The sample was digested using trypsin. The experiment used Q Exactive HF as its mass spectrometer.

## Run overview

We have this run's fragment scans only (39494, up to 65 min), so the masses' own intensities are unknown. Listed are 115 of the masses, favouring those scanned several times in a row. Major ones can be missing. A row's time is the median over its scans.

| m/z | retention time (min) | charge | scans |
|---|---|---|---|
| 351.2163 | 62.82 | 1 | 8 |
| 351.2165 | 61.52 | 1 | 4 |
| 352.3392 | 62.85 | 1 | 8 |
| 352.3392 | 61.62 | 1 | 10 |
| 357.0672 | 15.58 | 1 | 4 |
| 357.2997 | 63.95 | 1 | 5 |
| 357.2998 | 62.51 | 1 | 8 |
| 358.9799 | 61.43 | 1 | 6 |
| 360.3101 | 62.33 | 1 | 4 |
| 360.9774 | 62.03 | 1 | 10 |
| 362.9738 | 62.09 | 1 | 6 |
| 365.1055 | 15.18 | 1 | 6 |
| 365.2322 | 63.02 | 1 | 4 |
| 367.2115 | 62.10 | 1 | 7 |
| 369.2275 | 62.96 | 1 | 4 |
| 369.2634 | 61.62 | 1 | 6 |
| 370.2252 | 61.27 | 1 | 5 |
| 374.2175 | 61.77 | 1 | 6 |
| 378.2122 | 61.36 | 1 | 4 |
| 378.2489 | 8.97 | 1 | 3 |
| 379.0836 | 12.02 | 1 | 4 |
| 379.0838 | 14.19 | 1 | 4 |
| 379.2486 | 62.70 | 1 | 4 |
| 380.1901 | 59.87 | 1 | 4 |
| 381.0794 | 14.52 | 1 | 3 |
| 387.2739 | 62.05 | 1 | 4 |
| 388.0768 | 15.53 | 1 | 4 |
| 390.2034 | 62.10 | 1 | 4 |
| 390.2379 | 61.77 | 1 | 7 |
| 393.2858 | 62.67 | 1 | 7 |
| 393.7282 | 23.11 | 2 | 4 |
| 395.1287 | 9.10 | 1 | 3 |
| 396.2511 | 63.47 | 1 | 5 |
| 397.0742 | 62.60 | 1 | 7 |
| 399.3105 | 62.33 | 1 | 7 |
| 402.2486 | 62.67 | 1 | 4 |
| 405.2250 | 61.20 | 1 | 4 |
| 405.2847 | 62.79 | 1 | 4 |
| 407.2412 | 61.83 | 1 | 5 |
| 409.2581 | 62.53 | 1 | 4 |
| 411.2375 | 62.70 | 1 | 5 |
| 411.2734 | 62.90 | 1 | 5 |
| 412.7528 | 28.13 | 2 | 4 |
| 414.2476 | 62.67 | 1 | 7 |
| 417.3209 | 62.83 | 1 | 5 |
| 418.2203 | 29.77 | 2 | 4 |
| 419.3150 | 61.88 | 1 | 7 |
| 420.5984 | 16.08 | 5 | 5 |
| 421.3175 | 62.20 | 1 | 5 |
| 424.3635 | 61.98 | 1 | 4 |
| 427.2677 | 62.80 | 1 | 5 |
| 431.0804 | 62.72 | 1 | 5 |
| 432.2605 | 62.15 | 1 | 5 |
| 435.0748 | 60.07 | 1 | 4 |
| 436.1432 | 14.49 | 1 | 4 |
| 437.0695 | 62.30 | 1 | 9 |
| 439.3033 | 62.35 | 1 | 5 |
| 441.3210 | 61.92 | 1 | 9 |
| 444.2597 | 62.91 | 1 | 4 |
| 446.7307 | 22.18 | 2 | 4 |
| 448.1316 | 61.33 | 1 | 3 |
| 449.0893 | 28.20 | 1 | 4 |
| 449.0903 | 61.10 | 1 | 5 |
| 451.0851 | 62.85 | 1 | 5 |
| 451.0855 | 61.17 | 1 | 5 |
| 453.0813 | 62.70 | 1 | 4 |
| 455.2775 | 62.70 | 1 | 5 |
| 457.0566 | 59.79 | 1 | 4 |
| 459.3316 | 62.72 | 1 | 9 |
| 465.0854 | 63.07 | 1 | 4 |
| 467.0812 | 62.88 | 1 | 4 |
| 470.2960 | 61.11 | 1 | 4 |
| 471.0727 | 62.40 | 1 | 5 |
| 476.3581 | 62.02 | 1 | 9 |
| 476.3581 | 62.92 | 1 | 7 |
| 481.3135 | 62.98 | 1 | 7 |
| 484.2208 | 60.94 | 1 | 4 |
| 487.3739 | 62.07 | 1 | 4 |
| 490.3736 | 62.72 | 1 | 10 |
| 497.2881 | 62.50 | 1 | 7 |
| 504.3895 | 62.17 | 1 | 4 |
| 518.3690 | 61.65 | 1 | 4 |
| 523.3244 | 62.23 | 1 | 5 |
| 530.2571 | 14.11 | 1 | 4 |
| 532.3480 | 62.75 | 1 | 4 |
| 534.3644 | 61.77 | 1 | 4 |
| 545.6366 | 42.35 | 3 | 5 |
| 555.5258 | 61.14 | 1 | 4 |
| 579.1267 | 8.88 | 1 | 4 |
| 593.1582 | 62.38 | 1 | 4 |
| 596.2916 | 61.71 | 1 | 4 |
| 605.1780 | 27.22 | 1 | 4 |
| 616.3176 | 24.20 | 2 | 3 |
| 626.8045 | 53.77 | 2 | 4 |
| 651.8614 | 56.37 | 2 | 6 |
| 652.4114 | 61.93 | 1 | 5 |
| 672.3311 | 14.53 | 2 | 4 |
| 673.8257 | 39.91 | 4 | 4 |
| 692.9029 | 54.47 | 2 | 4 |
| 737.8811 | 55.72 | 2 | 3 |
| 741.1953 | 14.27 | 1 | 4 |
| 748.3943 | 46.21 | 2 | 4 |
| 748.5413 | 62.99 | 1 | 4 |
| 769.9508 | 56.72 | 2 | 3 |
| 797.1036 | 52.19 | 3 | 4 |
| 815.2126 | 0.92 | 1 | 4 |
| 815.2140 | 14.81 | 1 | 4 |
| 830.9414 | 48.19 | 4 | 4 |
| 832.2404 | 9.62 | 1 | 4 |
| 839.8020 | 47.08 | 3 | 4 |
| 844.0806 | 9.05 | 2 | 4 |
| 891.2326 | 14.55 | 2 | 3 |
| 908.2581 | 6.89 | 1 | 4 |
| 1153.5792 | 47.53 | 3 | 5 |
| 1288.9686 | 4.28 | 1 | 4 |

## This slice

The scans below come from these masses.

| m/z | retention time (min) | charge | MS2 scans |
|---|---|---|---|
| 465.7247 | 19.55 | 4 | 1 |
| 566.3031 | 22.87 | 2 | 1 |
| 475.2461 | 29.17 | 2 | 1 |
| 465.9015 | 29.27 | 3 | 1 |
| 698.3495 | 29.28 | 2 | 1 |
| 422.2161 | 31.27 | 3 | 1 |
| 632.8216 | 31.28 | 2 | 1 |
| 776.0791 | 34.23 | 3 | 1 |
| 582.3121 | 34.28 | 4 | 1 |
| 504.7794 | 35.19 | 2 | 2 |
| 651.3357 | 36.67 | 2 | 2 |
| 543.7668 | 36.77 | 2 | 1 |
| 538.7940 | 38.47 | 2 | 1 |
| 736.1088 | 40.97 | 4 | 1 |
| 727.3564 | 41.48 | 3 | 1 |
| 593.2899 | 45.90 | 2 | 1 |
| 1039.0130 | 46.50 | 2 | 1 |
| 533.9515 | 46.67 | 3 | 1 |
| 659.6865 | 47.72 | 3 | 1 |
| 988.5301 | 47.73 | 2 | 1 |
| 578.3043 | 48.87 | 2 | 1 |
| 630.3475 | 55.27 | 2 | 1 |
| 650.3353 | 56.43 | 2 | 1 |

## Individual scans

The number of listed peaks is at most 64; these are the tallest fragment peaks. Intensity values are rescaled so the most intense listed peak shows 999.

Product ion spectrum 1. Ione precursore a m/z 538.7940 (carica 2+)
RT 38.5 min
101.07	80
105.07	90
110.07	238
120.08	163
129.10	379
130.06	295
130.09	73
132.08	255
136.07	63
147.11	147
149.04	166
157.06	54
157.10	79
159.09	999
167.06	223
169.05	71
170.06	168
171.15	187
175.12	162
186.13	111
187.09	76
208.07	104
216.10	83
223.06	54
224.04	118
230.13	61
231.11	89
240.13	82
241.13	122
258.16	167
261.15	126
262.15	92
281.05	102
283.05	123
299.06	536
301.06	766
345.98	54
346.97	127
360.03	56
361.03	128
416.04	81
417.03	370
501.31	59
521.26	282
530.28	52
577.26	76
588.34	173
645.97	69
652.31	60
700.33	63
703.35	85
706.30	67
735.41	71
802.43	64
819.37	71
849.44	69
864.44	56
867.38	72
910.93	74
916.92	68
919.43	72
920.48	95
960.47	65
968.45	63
Peak identities:
imm. F 120.08
a2 129.10
b2 157.10
y1 175.12
y4 501.31
prec-NH3++ 530.28
y5 588.34
y6 735.41
y7 849.44
y8 920.48
Likeliest peptide: GVANFSNVLR
Confidence in the match: 0.90
Could also be: none

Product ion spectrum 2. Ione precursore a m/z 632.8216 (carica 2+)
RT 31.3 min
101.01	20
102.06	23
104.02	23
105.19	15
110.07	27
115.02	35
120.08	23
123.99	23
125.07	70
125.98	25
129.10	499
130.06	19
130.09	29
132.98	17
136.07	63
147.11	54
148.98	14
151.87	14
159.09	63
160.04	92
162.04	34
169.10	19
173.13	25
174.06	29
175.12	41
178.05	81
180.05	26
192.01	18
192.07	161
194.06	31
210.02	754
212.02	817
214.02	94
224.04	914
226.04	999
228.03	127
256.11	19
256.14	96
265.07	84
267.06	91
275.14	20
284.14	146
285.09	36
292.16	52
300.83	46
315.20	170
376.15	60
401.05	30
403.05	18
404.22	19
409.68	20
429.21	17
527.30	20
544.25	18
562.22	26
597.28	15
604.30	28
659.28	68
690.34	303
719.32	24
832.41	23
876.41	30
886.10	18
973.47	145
Peak identities:
y1-H2O 129.10
y1-NH3 130.09
imm. Y 136.07
y1 147.11
imm. W 159.09
b2-NH3 275.14
b2 292.16
y3 315.20
y6 690.34
y7 876.41
y8 973.47
Likeliest peptide: YKPWPYDPAK
Confidence in the match: 0.90
Could also be: none

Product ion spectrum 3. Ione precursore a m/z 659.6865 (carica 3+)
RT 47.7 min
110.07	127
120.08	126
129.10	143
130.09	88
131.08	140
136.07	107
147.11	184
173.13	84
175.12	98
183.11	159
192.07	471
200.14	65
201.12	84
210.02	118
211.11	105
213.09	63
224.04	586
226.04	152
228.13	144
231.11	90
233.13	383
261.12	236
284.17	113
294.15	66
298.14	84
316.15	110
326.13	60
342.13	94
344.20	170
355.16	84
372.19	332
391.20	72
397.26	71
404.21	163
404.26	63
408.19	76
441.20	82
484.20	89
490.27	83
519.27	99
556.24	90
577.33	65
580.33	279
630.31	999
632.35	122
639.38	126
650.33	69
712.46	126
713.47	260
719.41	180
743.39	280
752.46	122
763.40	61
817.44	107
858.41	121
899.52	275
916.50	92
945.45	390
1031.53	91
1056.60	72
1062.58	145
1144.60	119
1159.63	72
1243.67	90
Peak identities:
imm. H 110.07
y1-H2O 129.10
y1-NH3 130.09
y1 147.11
a2 200.14
b2-NH3 211.11
b2 228.13
b3-NH3 326.13
y5 519.27
y6 632.35
y16++ 817.44
y9 916.50
y10 1031.53
y11 1144.60
y12 1243.67
Likeliest peptide: LNDPVGHVLDGNLLDSGLK isolated at M+1
Confidence in the match: 0.90
Could also be: none

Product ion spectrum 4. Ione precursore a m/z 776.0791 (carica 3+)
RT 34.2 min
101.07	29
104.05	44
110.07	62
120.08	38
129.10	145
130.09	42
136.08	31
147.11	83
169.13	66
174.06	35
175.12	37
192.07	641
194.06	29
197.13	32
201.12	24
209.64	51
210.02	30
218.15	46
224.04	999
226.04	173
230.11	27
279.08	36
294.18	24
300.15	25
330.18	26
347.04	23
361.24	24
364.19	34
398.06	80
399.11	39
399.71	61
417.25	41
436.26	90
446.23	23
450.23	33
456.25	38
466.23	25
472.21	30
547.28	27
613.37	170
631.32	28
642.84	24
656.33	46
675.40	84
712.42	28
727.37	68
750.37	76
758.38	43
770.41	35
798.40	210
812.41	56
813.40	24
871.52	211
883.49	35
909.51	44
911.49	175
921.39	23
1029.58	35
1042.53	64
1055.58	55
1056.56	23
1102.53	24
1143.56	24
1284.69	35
Peak identities:
imm. Q 101.07
imm. M 104.05
y1-H2O 129.10
y1-NH3 130.09
y1 147.11
y2-NH3 201.12
y2 218.15
internal DAI 300.15
b7++ 364.19
b8++ 399.71
y4 417.25
b9++ 456.25
b4 472.21
y6 613.37
y12++ 642.84
b6 656.33
b7 727.37
prec-NH3+++ 770.41
b8 798.40
y17-H2O++ 883.49
y9-NH3 909.51
b9 911.49
b10 1042.53
y10 1055.58
y12 1284.69
Likeliest peptide: ERADAIAAIMTQEQGKPVAQAK
Confidence in the match: 0.99
Could also be: none

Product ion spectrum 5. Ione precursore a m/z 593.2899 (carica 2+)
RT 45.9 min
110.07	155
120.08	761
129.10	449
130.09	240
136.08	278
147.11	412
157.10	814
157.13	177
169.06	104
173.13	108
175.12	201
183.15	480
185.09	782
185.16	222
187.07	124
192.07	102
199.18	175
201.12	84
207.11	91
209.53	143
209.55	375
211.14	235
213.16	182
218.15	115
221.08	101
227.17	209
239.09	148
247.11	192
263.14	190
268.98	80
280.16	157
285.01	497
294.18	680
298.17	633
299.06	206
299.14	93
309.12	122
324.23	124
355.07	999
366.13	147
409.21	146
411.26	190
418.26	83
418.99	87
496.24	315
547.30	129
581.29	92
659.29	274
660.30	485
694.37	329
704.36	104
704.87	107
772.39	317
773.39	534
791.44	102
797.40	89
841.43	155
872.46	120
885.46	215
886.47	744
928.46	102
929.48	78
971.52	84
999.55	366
Peak identities:
imm. F 120.08
y1-H2O 129.10
y1-NH3 130.09
y1 147.11
b2-H2O 169.06
b2 187.07
y2-NH3 201.12
y2 218.15
y4 418.26
y5 547.30
y6 694.37
y7 841.43
y8 928.46
Likeliest peptide: EGASFFESLAK
Confidence in the match: 0.90
Could also be: none
Probably mixed in: SPILLYSDFK/2 at m/z 591.82, with b2 185.09, y2 294.18, b3 298.17, y3 409.21, b4 411.26, y4 496.24, y7 885.46

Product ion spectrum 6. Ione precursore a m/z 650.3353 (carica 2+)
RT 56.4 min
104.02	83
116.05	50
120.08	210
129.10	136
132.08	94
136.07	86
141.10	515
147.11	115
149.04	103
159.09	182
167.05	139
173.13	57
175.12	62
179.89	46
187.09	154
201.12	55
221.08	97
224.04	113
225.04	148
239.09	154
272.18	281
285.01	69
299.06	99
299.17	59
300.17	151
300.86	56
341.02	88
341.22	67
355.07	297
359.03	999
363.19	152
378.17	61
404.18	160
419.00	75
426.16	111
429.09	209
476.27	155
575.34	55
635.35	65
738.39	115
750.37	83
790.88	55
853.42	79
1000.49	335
Peak identities:
imm. F 120.08
y1-H2O 129.10
imm. Y 136.07
y1 147.11
imm. W 159.09
a2 272.18
b2 300.17
y3 363.19
internal DYV 378.17
internal FDY 426.16
y4 476.27
y5 575.34
y6 738.39
y7 853.42
y8 1000.49
Likeliest peptide: LWFDYVLSEK
Confidence in the match: 0.99
Could also be: none

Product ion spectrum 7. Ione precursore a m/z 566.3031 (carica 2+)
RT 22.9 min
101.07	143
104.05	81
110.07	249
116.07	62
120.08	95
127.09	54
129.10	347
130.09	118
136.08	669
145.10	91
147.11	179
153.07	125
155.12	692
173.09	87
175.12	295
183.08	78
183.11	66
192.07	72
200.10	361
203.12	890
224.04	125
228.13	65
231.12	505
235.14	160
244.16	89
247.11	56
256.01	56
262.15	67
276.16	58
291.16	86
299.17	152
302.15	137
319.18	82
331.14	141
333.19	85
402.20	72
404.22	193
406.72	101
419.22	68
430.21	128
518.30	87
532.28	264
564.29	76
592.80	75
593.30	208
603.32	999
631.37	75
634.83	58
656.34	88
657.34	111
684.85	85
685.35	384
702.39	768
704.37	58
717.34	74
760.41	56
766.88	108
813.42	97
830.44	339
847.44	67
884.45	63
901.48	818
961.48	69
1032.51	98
Peak identities:
imm. Q 101.07
imm. M 104.05
y1 175.12
internal AQ 200.10
a2 203.12
internal QV 228.13
b2 231.12
y2 262.15
internal AQV 299.17
b3 302.15
internal MAQ 331.14
y3 333.19
y4 404.22
y8-H2O++ 406.72
b4 430.21
y5 532.28
y6 603.32
y7 702.39
y8-NH3 813.42
y8 830.44
y9-NH3 884.45
y9 901.48
Likeliest peptide: VMAQVAQAASR
Confidence in the match: 0.99
Could also be: none

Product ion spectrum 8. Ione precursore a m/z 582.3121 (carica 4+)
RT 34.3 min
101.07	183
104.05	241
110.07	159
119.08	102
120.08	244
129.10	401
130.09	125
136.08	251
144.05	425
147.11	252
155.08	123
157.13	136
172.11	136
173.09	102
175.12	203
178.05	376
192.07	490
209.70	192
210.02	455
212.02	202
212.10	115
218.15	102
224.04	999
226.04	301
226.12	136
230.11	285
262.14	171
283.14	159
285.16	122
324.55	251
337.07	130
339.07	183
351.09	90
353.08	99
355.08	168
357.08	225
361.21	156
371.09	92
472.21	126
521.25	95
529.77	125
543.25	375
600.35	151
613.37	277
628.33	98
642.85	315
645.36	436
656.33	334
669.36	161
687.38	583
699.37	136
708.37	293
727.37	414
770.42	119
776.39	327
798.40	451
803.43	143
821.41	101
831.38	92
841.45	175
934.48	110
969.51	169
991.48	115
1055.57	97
The same neutral mass as scan 4, in a different charge state and at about the same time. The peaks in common include scan 4's b6, b7, b8, y1, y2, y6, y10 and y12++.
Peak identities:
imm. Q 101.07
imm. M 104.05
y1-H2O 129.10
y1-NH3 130.09
y1 147.11
y2 218.15
b5 543.25
y6 613.37
y12++ 642.85
b6 656.33
y13-H2O++ 699.37
y13++ 708.37
b7 727.37
a8 770.42
b8 798.40
y10 1055.57
Likeliest peptide: ERADAIAAIMTQEQGKPVAQAK
Confidence in the match: 0.99
Could also be: none
Probably mixed in: KPQFVSPGQMGNIVDK/3 at m/z 582.31, with y2 262.14, y3 361.21, b5 600.35, y6 645.36, b6 687.38, y7 776.39, b8 841.45, b9 969.51

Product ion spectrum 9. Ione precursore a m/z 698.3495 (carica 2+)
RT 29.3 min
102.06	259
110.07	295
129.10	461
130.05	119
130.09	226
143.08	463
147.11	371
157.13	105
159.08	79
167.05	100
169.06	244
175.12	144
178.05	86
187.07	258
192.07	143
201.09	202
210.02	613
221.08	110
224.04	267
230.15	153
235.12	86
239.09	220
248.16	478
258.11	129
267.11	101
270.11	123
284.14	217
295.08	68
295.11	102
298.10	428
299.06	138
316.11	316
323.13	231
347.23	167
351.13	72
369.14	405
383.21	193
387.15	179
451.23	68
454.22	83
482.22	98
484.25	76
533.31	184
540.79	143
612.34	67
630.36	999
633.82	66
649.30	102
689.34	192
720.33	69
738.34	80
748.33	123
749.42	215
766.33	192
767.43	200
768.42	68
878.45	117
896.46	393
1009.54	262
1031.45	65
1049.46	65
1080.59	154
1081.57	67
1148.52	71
Peak identities:
a1 102.06
imm. H 110.07
y1-H2O 129.10
y1-NH3 130.09
y1 147.11
a2 159.08
b2-H2O 169.06
b2 187.07
internal EA 201.09
y2-H2O 230.15
internal HP 235.12
y2 248.16
internal GEA 258.11
internal EH 267.11
internal PW 284.14
b3-H2O 298.10
b3 316.11
y3 347.23
b4-H2O 369.14
internal PWV 383.21
b4 387.15
internal AIEH 451.23
b5-H2O 482.22
internal PWVT 484.25
y4 533.31
y9++ 540.79
y5-H2O 612.34
y5 630.36
y11++ 633.82
prec-H2O++ 689.34
a7 738.34
b7-H2O 748.33
b7 766.33
y7-H2O 878.45
y7 896.46
y8 1009.54
b9-H2O 1031.45
b9 1049.46
y9 1080.59
Likeliest peptide: EGEAIEHPWVTK
Confidence in the match: 0.99
Could also be: none

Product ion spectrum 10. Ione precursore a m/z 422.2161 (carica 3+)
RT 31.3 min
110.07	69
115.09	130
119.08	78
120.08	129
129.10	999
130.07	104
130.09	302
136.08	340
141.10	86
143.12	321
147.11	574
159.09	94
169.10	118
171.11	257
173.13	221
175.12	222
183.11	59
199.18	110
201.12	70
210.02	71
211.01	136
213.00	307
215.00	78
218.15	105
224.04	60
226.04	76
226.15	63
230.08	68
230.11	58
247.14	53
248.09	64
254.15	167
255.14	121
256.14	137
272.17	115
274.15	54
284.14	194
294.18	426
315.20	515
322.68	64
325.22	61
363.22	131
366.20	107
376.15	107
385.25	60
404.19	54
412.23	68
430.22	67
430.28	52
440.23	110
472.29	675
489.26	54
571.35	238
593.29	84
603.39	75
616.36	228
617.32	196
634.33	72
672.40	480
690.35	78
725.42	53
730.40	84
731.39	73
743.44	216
The same neutral mass as scan 2, in a different charge state and at about the same time. Shared peaks include scan 2's y1, y3 and y6.
Peak identities:
y1-H2O 129.10
y1-NH3 130.09
imm. Y 136.08
y1 147.11
imm. W 159.09
y2-NH3 201.12
y2 218.15
b2-H2O 274.15
y3 315.20
internal PYD 376.15
internal KPW 412.23
y5 593.29
y6 690.35
Likeliest peptide: YKPWPYDPAK
Confidence in the match: 0.99
Could also be: none

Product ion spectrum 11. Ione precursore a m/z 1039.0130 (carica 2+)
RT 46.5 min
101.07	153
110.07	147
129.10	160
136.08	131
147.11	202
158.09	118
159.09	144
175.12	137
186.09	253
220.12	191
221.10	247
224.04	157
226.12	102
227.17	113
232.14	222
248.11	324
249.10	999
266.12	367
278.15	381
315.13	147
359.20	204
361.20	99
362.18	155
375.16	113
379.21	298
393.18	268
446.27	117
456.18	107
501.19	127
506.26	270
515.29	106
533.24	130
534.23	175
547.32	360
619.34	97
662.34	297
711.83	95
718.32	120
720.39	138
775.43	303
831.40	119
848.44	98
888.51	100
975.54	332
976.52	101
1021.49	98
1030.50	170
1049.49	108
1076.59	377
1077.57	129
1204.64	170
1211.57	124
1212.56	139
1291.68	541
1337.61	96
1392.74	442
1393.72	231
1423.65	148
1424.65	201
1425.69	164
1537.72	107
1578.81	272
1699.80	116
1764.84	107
Peak identities:
a1 101.07
imm. H 110.07
y1-H2O 129.10
imm. Y 136.08
y1 147.11
b2-H2O 248.11
b2-NH3 249.10
b2 266.12
y2 278.15
b3-H2O 361.20
b3-NH3 362.18
y3-H2O 375.16
b3 379.21
y3 393.18
y4 506.26
b5-H2O 533.24
b5-NH3 534.23
y5 619.34
y6 720.39
b8-H2O 848.44
prec-NH3++ 1030.50
b10-NH3 1049.49
b11-H2O 1211.57
b11-NH3 1212.56
Likeliest peptide: QHIGDTTLAEYQTIIDMK
Confidence in the match: 0.90
Could also be: none

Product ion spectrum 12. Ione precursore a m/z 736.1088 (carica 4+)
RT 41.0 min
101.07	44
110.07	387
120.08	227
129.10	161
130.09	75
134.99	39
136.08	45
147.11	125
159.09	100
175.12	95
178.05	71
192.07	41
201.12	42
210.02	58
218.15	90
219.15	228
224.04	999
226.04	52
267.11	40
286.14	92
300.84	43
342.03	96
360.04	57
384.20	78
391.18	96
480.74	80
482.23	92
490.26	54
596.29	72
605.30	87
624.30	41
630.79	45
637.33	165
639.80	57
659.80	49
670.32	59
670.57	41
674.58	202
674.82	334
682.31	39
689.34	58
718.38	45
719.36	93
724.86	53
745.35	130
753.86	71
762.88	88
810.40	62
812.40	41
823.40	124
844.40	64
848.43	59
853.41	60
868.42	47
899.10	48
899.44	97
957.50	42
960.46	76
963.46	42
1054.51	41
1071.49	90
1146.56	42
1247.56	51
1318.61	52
Peak identities:
imm. Q 101.07
imm. H 110.07
imm. F 120.08
y1-H2O 129.10
y1-NH3 130.09
y1 147.11
imm. W 159.09
y2-NH3 201.12
y2 218.15
a2 219.15
internal HE 267.11
b3 384.20
internal WFG 391.18
y8++ 480.74
b8-H2O++ 482.23
y5 490.26
b10-H2O++ 596.29
b10++ 605.30
y11++ 624.30
y6 637.33
y12++ 659.80
y24++++ 674.58
y24++++ isotope 674.82
b12++ 719.36
b13-H2O++ 753.86
b13++ 762.88
y22+++ 810.40
b14++ 812.40
y7 823.40
y23+++ 853.41
y24+++ 899.10
y24+++ isotope 899.44
y8 960.46
b8-H2O 963.46
y9-H2O 1071.49
y11 1247.56
y12 1318.61
Likeliest peptide: FVHEQRPSLDIDSVATGEHWFGSQAK
Confidence in the match: 0.99
Could also be: none

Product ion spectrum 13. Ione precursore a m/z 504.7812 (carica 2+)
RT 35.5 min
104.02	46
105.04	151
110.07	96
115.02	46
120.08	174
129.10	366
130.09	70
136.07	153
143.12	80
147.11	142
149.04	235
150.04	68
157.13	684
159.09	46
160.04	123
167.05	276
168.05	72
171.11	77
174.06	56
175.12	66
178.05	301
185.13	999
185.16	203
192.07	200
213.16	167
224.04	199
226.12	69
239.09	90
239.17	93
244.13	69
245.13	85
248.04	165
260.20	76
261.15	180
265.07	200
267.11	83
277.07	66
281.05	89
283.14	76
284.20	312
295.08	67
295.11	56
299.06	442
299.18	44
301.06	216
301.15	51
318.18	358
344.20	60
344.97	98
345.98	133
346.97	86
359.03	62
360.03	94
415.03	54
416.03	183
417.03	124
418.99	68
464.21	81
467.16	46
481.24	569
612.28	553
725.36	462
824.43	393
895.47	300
Peak identities:
y1-H2O 129.10
y1-NH3 130.09
imm. Y 136.07
internal AV-CO 143.12
y1 147.11
a2 157.13
internal AV 171.11
b2 185.13
internal VL-CO 185.16
internal VL 213.16
y2-NH3 244.13
internal LM 245.13
y2 261.15
internal MY-CO 267.11
b3 284.20
internal MY 295.11
y3-NH3 301.15
y3 318.18
internal VLM 344.20
y4-NH3 464.21
y4 481.24
y5 612.28
y6 725.36
y7 824.43
y8 895.47
Likeliest peptide: IAVLMYGNK
Confidence in the match: 0.99
Could also be: none

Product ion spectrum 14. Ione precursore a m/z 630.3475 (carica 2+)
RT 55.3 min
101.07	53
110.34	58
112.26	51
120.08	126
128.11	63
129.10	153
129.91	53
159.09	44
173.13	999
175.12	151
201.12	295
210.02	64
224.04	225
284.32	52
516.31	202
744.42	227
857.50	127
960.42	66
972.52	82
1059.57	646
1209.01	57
Peak identities:
a2 173.13
y1 175.12
b2 201.12
y4 516.31
y6 744.42
y7 857.50
y8 972.52
y9 1059.57
Likeliest peptide: TVSDLLDVLER
Confidence in the match: 0.95
Could also be: none

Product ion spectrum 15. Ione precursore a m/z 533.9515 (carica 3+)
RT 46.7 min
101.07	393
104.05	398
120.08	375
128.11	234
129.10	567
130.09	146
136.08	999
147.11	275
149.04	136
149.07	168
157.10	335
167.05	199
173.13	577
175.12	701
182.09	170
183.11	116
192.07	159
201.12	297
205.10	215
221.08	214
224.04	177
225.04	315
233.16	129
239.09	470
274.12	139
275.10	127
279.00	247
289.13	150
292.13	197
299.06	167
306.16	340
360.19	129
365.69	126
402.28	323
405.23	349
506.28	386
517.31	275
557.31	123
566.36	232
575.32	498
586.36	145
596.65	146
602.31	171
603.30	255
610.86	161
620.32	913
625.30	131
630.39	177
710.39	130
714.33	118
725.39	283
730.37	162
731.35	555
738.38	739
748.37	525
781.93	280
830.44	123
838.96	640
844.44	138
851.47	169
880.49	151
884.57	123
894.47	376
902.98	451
Peak identities:
imm. Q 101.07
imm. M 104.05
imm. F 120.08
imm. Y 136.08
internal TV-CO 173.13
y1 175.12
b2-NH3 183.11
internal TV 201.12
y2-NH3 289.13
y2 306.16
y6-H2O++ 365.69
y3 405.23
y4 506.28
b5-H2O 557.31
b5 575.32
y5-H2O 602.31
y5-NH3 603.30
y5 620.32
a6 710.39
y6-NH3 731.35
b6 738.38
y6 748.37
y7-NH3 844.44
b7 851.47
Likeliest peptide: KAFIDYIQNTVMR isolated at M+1
Confidence in the match: 0.50
Could also be: KAFIDYLQNTVMR isolated at M+1 - 0.50
These differ only by I and L, which have the same mass.

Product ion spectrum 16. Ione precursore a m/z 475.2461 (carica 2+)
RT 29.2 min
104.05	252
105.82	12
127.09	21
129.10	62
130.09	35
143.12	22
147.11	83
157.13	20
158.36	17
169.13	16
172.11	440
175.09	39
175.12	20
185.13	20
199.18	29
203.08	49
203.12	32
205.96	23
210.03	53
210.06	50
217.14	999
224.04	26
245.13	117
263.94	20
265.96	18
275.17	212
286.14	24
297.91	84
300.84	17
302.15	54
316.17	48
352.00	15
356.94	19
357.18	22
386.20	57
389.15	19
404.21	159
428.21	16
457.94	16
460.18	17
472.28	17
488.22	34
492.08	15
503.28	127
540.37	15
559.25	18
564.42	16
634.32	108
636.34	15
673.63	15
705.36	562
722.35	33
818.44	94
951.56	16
Peak identities:
imm. M 104.05
y1-H2O 129.10
y1-NH3 130.09
y1 147.11
internal IA-CO 157.13
internal AM-CO 175.09
internal IA 185.13
internal AM 203.08
a2 217.14
b2 245.13
y3 275.17
internal VEG 286.14
internal AMV 302.15
b3 316.17
internal VEGA 357.18
y4-H2O 386.20
y4 404.21
y5 503.28
y6 634.32
y7 705.36
y8 818.44
Likeliest peptide: MIAMVEGAK
Confidence in the match: 0.99
Could also be: none

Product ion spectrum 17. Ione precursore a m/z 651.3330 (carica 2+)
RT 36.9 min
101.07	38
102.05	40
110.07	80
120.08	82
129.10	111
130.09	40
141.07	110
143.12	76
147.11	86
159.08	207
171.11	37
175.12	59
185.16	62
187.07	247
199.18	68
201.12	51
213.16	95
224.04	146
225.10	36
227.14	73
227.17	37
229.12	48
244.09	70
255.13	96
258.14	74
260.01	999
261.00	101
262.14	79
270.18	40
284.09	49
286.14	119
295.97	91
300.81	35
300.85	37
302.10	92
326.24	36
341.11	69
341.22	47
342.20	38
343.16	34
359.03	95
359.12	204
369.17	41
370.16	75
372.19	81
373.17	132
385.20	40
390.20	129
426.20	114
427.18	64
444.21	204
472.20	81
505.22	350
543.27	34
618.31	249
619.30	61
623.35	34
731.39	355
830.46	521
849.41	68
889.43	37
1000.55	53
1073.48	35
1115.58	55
Peak identities:
imm. Q 101.07
imm. E 102.05
y1-H2O 129.10
y1-NH3 130.09
internal GI-CO 143.12
y1 147.11
a2 159.08
internal GI 171.11
internal IV-CO 185.16
b2 187.07
internal LI-CO 199.18
internal ID-CO 201.12
internal IV 213.16
internal LI 227.17
internal ID 229.12
internal DQ 244.09
y2 262.14
internal GIV 270.18
b3-H2O 284.09
internal DGI 286.14
b3 302.10
internal IVL 326.24
b4-H2O 341.11
internal LID 342.20
b4 359.12
y3-H2O 372.19
y3-NH3 373.17
internal DGIV 385.20
y3 390.20
a5 444.21
b5 472.20
y4 505.22
y5 618.31
y6 731.39
y7 830.46
y10 1115.58
Likeliest peptide: GEDGIVLIDQDK
Confidence in the match: 0.99
Could also be: none

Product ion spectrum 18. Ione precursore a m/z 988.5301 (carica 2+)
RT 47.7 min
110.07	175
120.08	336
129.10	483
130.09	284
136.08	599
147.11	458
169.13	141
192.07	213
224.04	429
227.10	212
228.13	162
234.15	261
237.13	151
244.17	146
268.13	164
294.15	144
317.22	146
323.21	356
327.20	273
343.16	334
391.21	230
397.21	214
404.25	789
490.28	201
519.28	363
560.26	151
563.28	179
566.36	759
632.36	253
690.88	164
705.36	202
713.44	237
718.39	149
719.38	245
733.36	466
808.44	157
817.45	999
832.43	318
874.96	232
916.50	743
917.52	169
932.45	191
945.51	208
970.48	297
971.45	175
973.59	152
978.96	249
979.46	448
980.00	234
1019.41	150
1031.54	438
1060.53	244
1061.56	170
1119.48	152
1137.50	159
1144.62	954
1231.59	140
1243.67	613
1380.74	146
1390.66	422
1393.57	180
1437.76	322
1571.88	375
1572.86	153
Peak identities:
imm. H 110.07
y1-H2O 129.10
y1-NH3 130.09
y1 147.11
b2 228.13
internal HV 237.13
internal VGH 294.15
y3 317.22
b3 343.16
internal PVGH 391.21
y4 404.25
internal PVGHV 490.28
y5 519.28
y6 632.36
y13++ 690.88
a7 705.36
y14++ 719.38
b7 733.36
y16-H2O++ 808.44
y16++ 817.45
b8 832.43
y17++ 874.96
y9 916.50
a9 917.52
b9 945.51
prec-NH3++ 980.00
y10 1031.54
b10 1060.53
y11 1144.62
b12 1231.59
y12 1243.67
y13 1380.74
y14 1437.76
Likeliest peptide: LNDPVGHVLDGNLLDSGLK
Confidence in the match: 0.99
Could also be: none

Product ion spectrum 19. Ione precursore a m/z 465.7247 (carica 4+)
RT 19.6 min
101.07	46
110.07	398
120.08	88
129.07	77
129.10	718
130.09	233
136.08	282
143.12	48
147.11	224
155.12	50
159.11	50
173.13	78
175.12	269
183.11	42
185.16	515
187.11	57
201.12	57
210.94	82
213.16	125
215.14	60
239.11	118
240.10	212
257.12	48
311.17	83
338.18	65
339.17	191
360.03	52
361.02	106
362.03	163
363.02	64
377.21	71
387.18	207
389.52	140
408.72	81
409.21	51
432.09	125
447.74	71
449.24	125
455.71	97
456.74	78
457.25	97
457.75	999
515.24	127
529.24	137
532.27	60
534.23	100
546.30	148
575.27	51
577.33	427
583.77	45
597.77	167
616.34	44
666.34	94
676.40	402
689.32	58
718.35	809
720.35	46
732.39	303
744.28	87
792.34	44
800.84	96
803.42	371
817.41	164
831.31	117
Peak identities:
imm. H 110.07
imm. F 120.08
y1-H2O 129.10
y1-NH3 130.09
imm. Y 136.08
y1 147.11
y3++ 159.11
b6++ 387.18
b7++ 455.71
b8++ 529.24
b13+++ 534.23
b9++ 597.77
y6 666.34
b13-NH3++ 792.34
b13++ 800.84
Likeliest peptide: RTDREDHFHYEGGIK
Confidence in the match: 0.99
Could also be: none

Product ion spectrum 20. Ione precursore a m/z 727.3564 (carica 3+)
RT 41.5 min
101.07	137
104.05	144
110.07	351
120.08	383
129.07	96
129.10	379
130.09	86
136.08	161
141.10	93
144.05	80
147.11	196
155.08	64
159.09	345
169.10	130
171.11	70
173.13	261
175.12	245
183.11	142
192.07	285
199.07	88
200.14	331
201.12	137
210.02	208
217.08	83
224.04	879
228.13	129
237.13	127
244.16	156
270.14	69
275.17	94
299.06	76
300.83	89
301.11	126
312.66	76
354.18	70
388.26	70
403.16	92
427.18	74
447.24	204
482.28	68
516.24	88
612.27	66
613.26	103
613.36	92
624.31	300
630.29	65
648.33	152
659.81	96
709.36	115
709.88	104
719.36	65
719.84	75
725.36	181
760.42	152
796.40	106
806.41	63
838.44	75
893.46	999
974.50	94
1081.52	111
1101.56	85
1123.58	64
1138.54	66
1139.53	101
Peak identities:
a1 101.07
imm. M 104.05
imm. H 110.07
imm. W 159.09
y1 175.12
a2 200.14
b2 228.13
internal PAT 270.14
y5++ 312.66
y6-H2O++ 354.18
y8++ 447.24
y5 624.31
y6 725.36
y7 796.40
y8 893.46
y10 1081.52
b10-H2O 1138.54
b10-NH3 1139.53
Likeliest peptide: QVSDWLLEQGMPATPHSQR
Confidence in the match: 0.90
Could also be: none

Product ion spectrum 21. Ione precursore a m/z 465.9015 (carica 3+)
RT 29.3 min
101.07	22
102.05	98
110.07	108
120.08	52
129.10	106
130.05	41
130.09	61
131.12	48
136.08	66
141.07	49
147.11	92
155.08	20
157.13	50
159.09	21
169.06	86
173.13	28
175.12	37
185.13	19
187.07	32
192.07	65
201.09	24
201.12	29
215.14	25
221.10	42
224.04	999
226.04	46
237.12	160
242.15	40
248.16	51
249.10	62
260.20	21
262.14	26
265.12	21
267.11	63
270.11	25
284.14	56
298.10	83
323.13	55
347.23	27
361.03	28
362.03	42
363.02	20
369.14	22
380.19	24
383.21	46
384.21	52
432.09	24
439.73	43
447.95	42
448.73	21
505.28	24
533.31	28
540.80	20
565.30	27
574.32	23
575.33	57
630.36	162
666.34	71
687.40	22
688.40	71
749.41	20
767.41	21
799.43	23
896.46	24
Same neutral mass as scan 9, in a different charge state and at about the same time. The peaks in common include that scan's b2, y1, y2, y3, y4, y5, y7 and y9++.
Peak identities:
a1 102.05
imm. H 110.07
y1-H2O 129.10
y1-NH3 130.09
y1 147.11
imm. W 159.09
b2-H2O 169.06
b2 187.07
y2 248.16
b3-H2O 298.10
y3 347.23
b4-H2O 369.14
internal IEH 380.19
internal PWV 383.21
y6++ 384.21
y7-H2O++ 439.73
y7++ 448.73
y8++ 505.28
y4 533.31
y9++ 540.80
y5 630.36
y6-H2O 749.41
y6 767.41
y7 896.46
Likeliest peptide: EGEAIEHPWVTK
Confidence in the match: 0.99
Could also be: none

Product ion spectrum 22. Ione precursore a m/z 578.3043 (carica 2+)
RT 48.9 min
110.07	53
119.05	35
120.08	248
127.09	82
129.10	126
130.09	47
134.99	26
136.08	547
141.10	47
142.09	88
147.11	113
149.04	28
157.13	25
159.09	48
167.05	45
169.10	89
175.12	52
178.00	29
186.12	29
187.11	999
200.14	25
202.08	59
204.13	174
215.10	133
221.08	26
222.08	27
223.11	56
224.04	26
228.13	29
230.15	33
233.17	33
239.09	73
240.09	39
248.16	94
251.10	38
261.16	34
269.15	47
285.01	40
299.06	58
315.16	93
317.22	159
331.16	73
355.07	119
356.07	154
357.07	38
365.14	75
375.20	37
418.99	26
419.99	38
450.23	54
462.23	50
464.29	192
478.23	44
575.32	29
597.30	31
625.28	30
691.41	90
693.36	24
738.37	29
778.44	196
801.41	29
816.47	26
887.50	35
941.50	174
Peak identities:
imm. F 120.08
y1-H2O 129.10
y1-NH3 130.09
imm. Y 136.08
y1 147.11
y2-H2O 186.12
a2 187.11
internal NI-CO 200.14
internal SN 202.08
y2 204.13
b2 215.10
internal YS-CO 223.11
internal NI 228.13
internal IF-CO 233.17
internal YS 251.10
internal IF 261.16
internal SNI 315.16
y3 317.22
internal YSN 365.14
internal NIF 375.20
y4 464.29
internal YSNI 478.23
y6 691.41
y7 778.44
y8 941.50
Likeliest peptide: DVYSNIFLGK
Confidence in the match: 0.99
Could also be: none

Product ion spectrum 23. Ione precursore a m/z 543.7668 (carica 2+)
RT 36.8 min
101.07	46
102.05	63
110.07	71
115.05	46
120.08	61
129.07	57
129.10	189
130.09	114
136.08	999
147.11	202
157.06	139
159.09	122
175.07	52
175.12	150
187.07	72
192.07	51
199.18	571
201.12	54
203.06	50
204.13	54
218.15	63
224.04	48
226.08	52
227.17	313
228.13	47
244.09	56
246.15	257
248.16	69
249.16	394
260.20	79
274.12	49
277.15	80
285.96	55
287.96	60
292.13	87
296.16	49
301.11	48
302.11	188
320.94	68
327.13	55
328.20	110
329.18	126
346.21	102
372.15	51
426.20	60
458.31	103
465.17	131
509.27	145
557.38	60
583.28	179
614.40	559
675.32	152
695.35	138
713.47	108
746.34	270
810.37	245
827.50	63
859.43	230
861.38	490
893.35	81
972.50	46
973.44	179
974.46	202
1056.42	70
Peak identities:
imm. Q 101.07
y1-H2O 129.10
y1-NH3 130.09
imm. Y 136.08
y1 147.11
imm. W 159.09
y2-NH3 201.12
y2 218.15
a2 249.16
b2 277.15
y3-H2O 328.20
y3-NH3 329.18
y3 346.21
internal YDW 465.17
y4 509.27
y5 695.35
y6 810.37
y7 973.44
Likeliest peptide: IYDWYQAK
Confidence in the match: 0.99
Could also be: none

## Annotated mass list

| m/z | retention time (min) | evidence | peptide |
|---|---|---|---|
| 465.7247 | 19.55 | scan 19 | RTDREDHFHYEGGIK |
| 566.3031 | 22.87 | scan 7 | VMAQVAQAASR |
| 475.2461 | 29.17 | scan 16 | MIAMVEGAK |
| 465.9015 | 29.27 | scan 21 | EGEAIEHPWVTK |
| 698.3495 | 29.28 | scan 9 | EGEAIEHPWVTK |
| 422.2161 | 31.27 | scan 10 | YKPWPYDPAK |
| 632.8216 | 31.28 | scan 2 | YKPWPYDPAK |
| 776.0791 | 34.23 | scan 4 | ERADAIAAIMTQEQGKPVAQAK |
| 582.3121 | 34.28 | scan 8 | ERADAIAAIMTQEQGKPVAQAK |
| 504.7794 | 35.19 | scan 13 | IAVLMYGNK |
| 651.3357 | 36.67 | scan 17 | GEDGIVLIDQDK |
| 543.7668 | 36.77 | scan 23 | IYDWYQAK |
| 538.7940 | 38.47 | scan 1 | GVANFSNVLR |
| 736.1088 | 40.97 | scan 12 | FVHEQRPSLDIDSVATGEHWFGSQAK |
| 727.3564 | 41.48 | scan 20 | QVSDWLLEQGMPATPHSQR |
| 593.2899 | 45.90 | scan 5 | EGASFFESLAK |
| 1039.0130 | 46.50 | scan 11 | QHIGDTTLAEYQTIIDMK |
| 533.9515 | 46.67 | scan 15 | KAFIDYIQNTVMR isolated at M+1 (I or L uncertain) |
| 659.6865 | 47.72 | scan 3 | LNDPVGHVLDGNLLDSGLK isolated at M+1 |
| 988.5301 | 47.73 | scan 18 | LNDPVGHVLDGNLLDSGLK |
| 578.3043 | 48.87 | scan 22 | DVYSNIFLGK |
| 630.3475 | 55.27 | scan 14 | TVSDLLDVLER |
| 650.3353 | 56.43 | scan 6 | LWFDYVLSEK |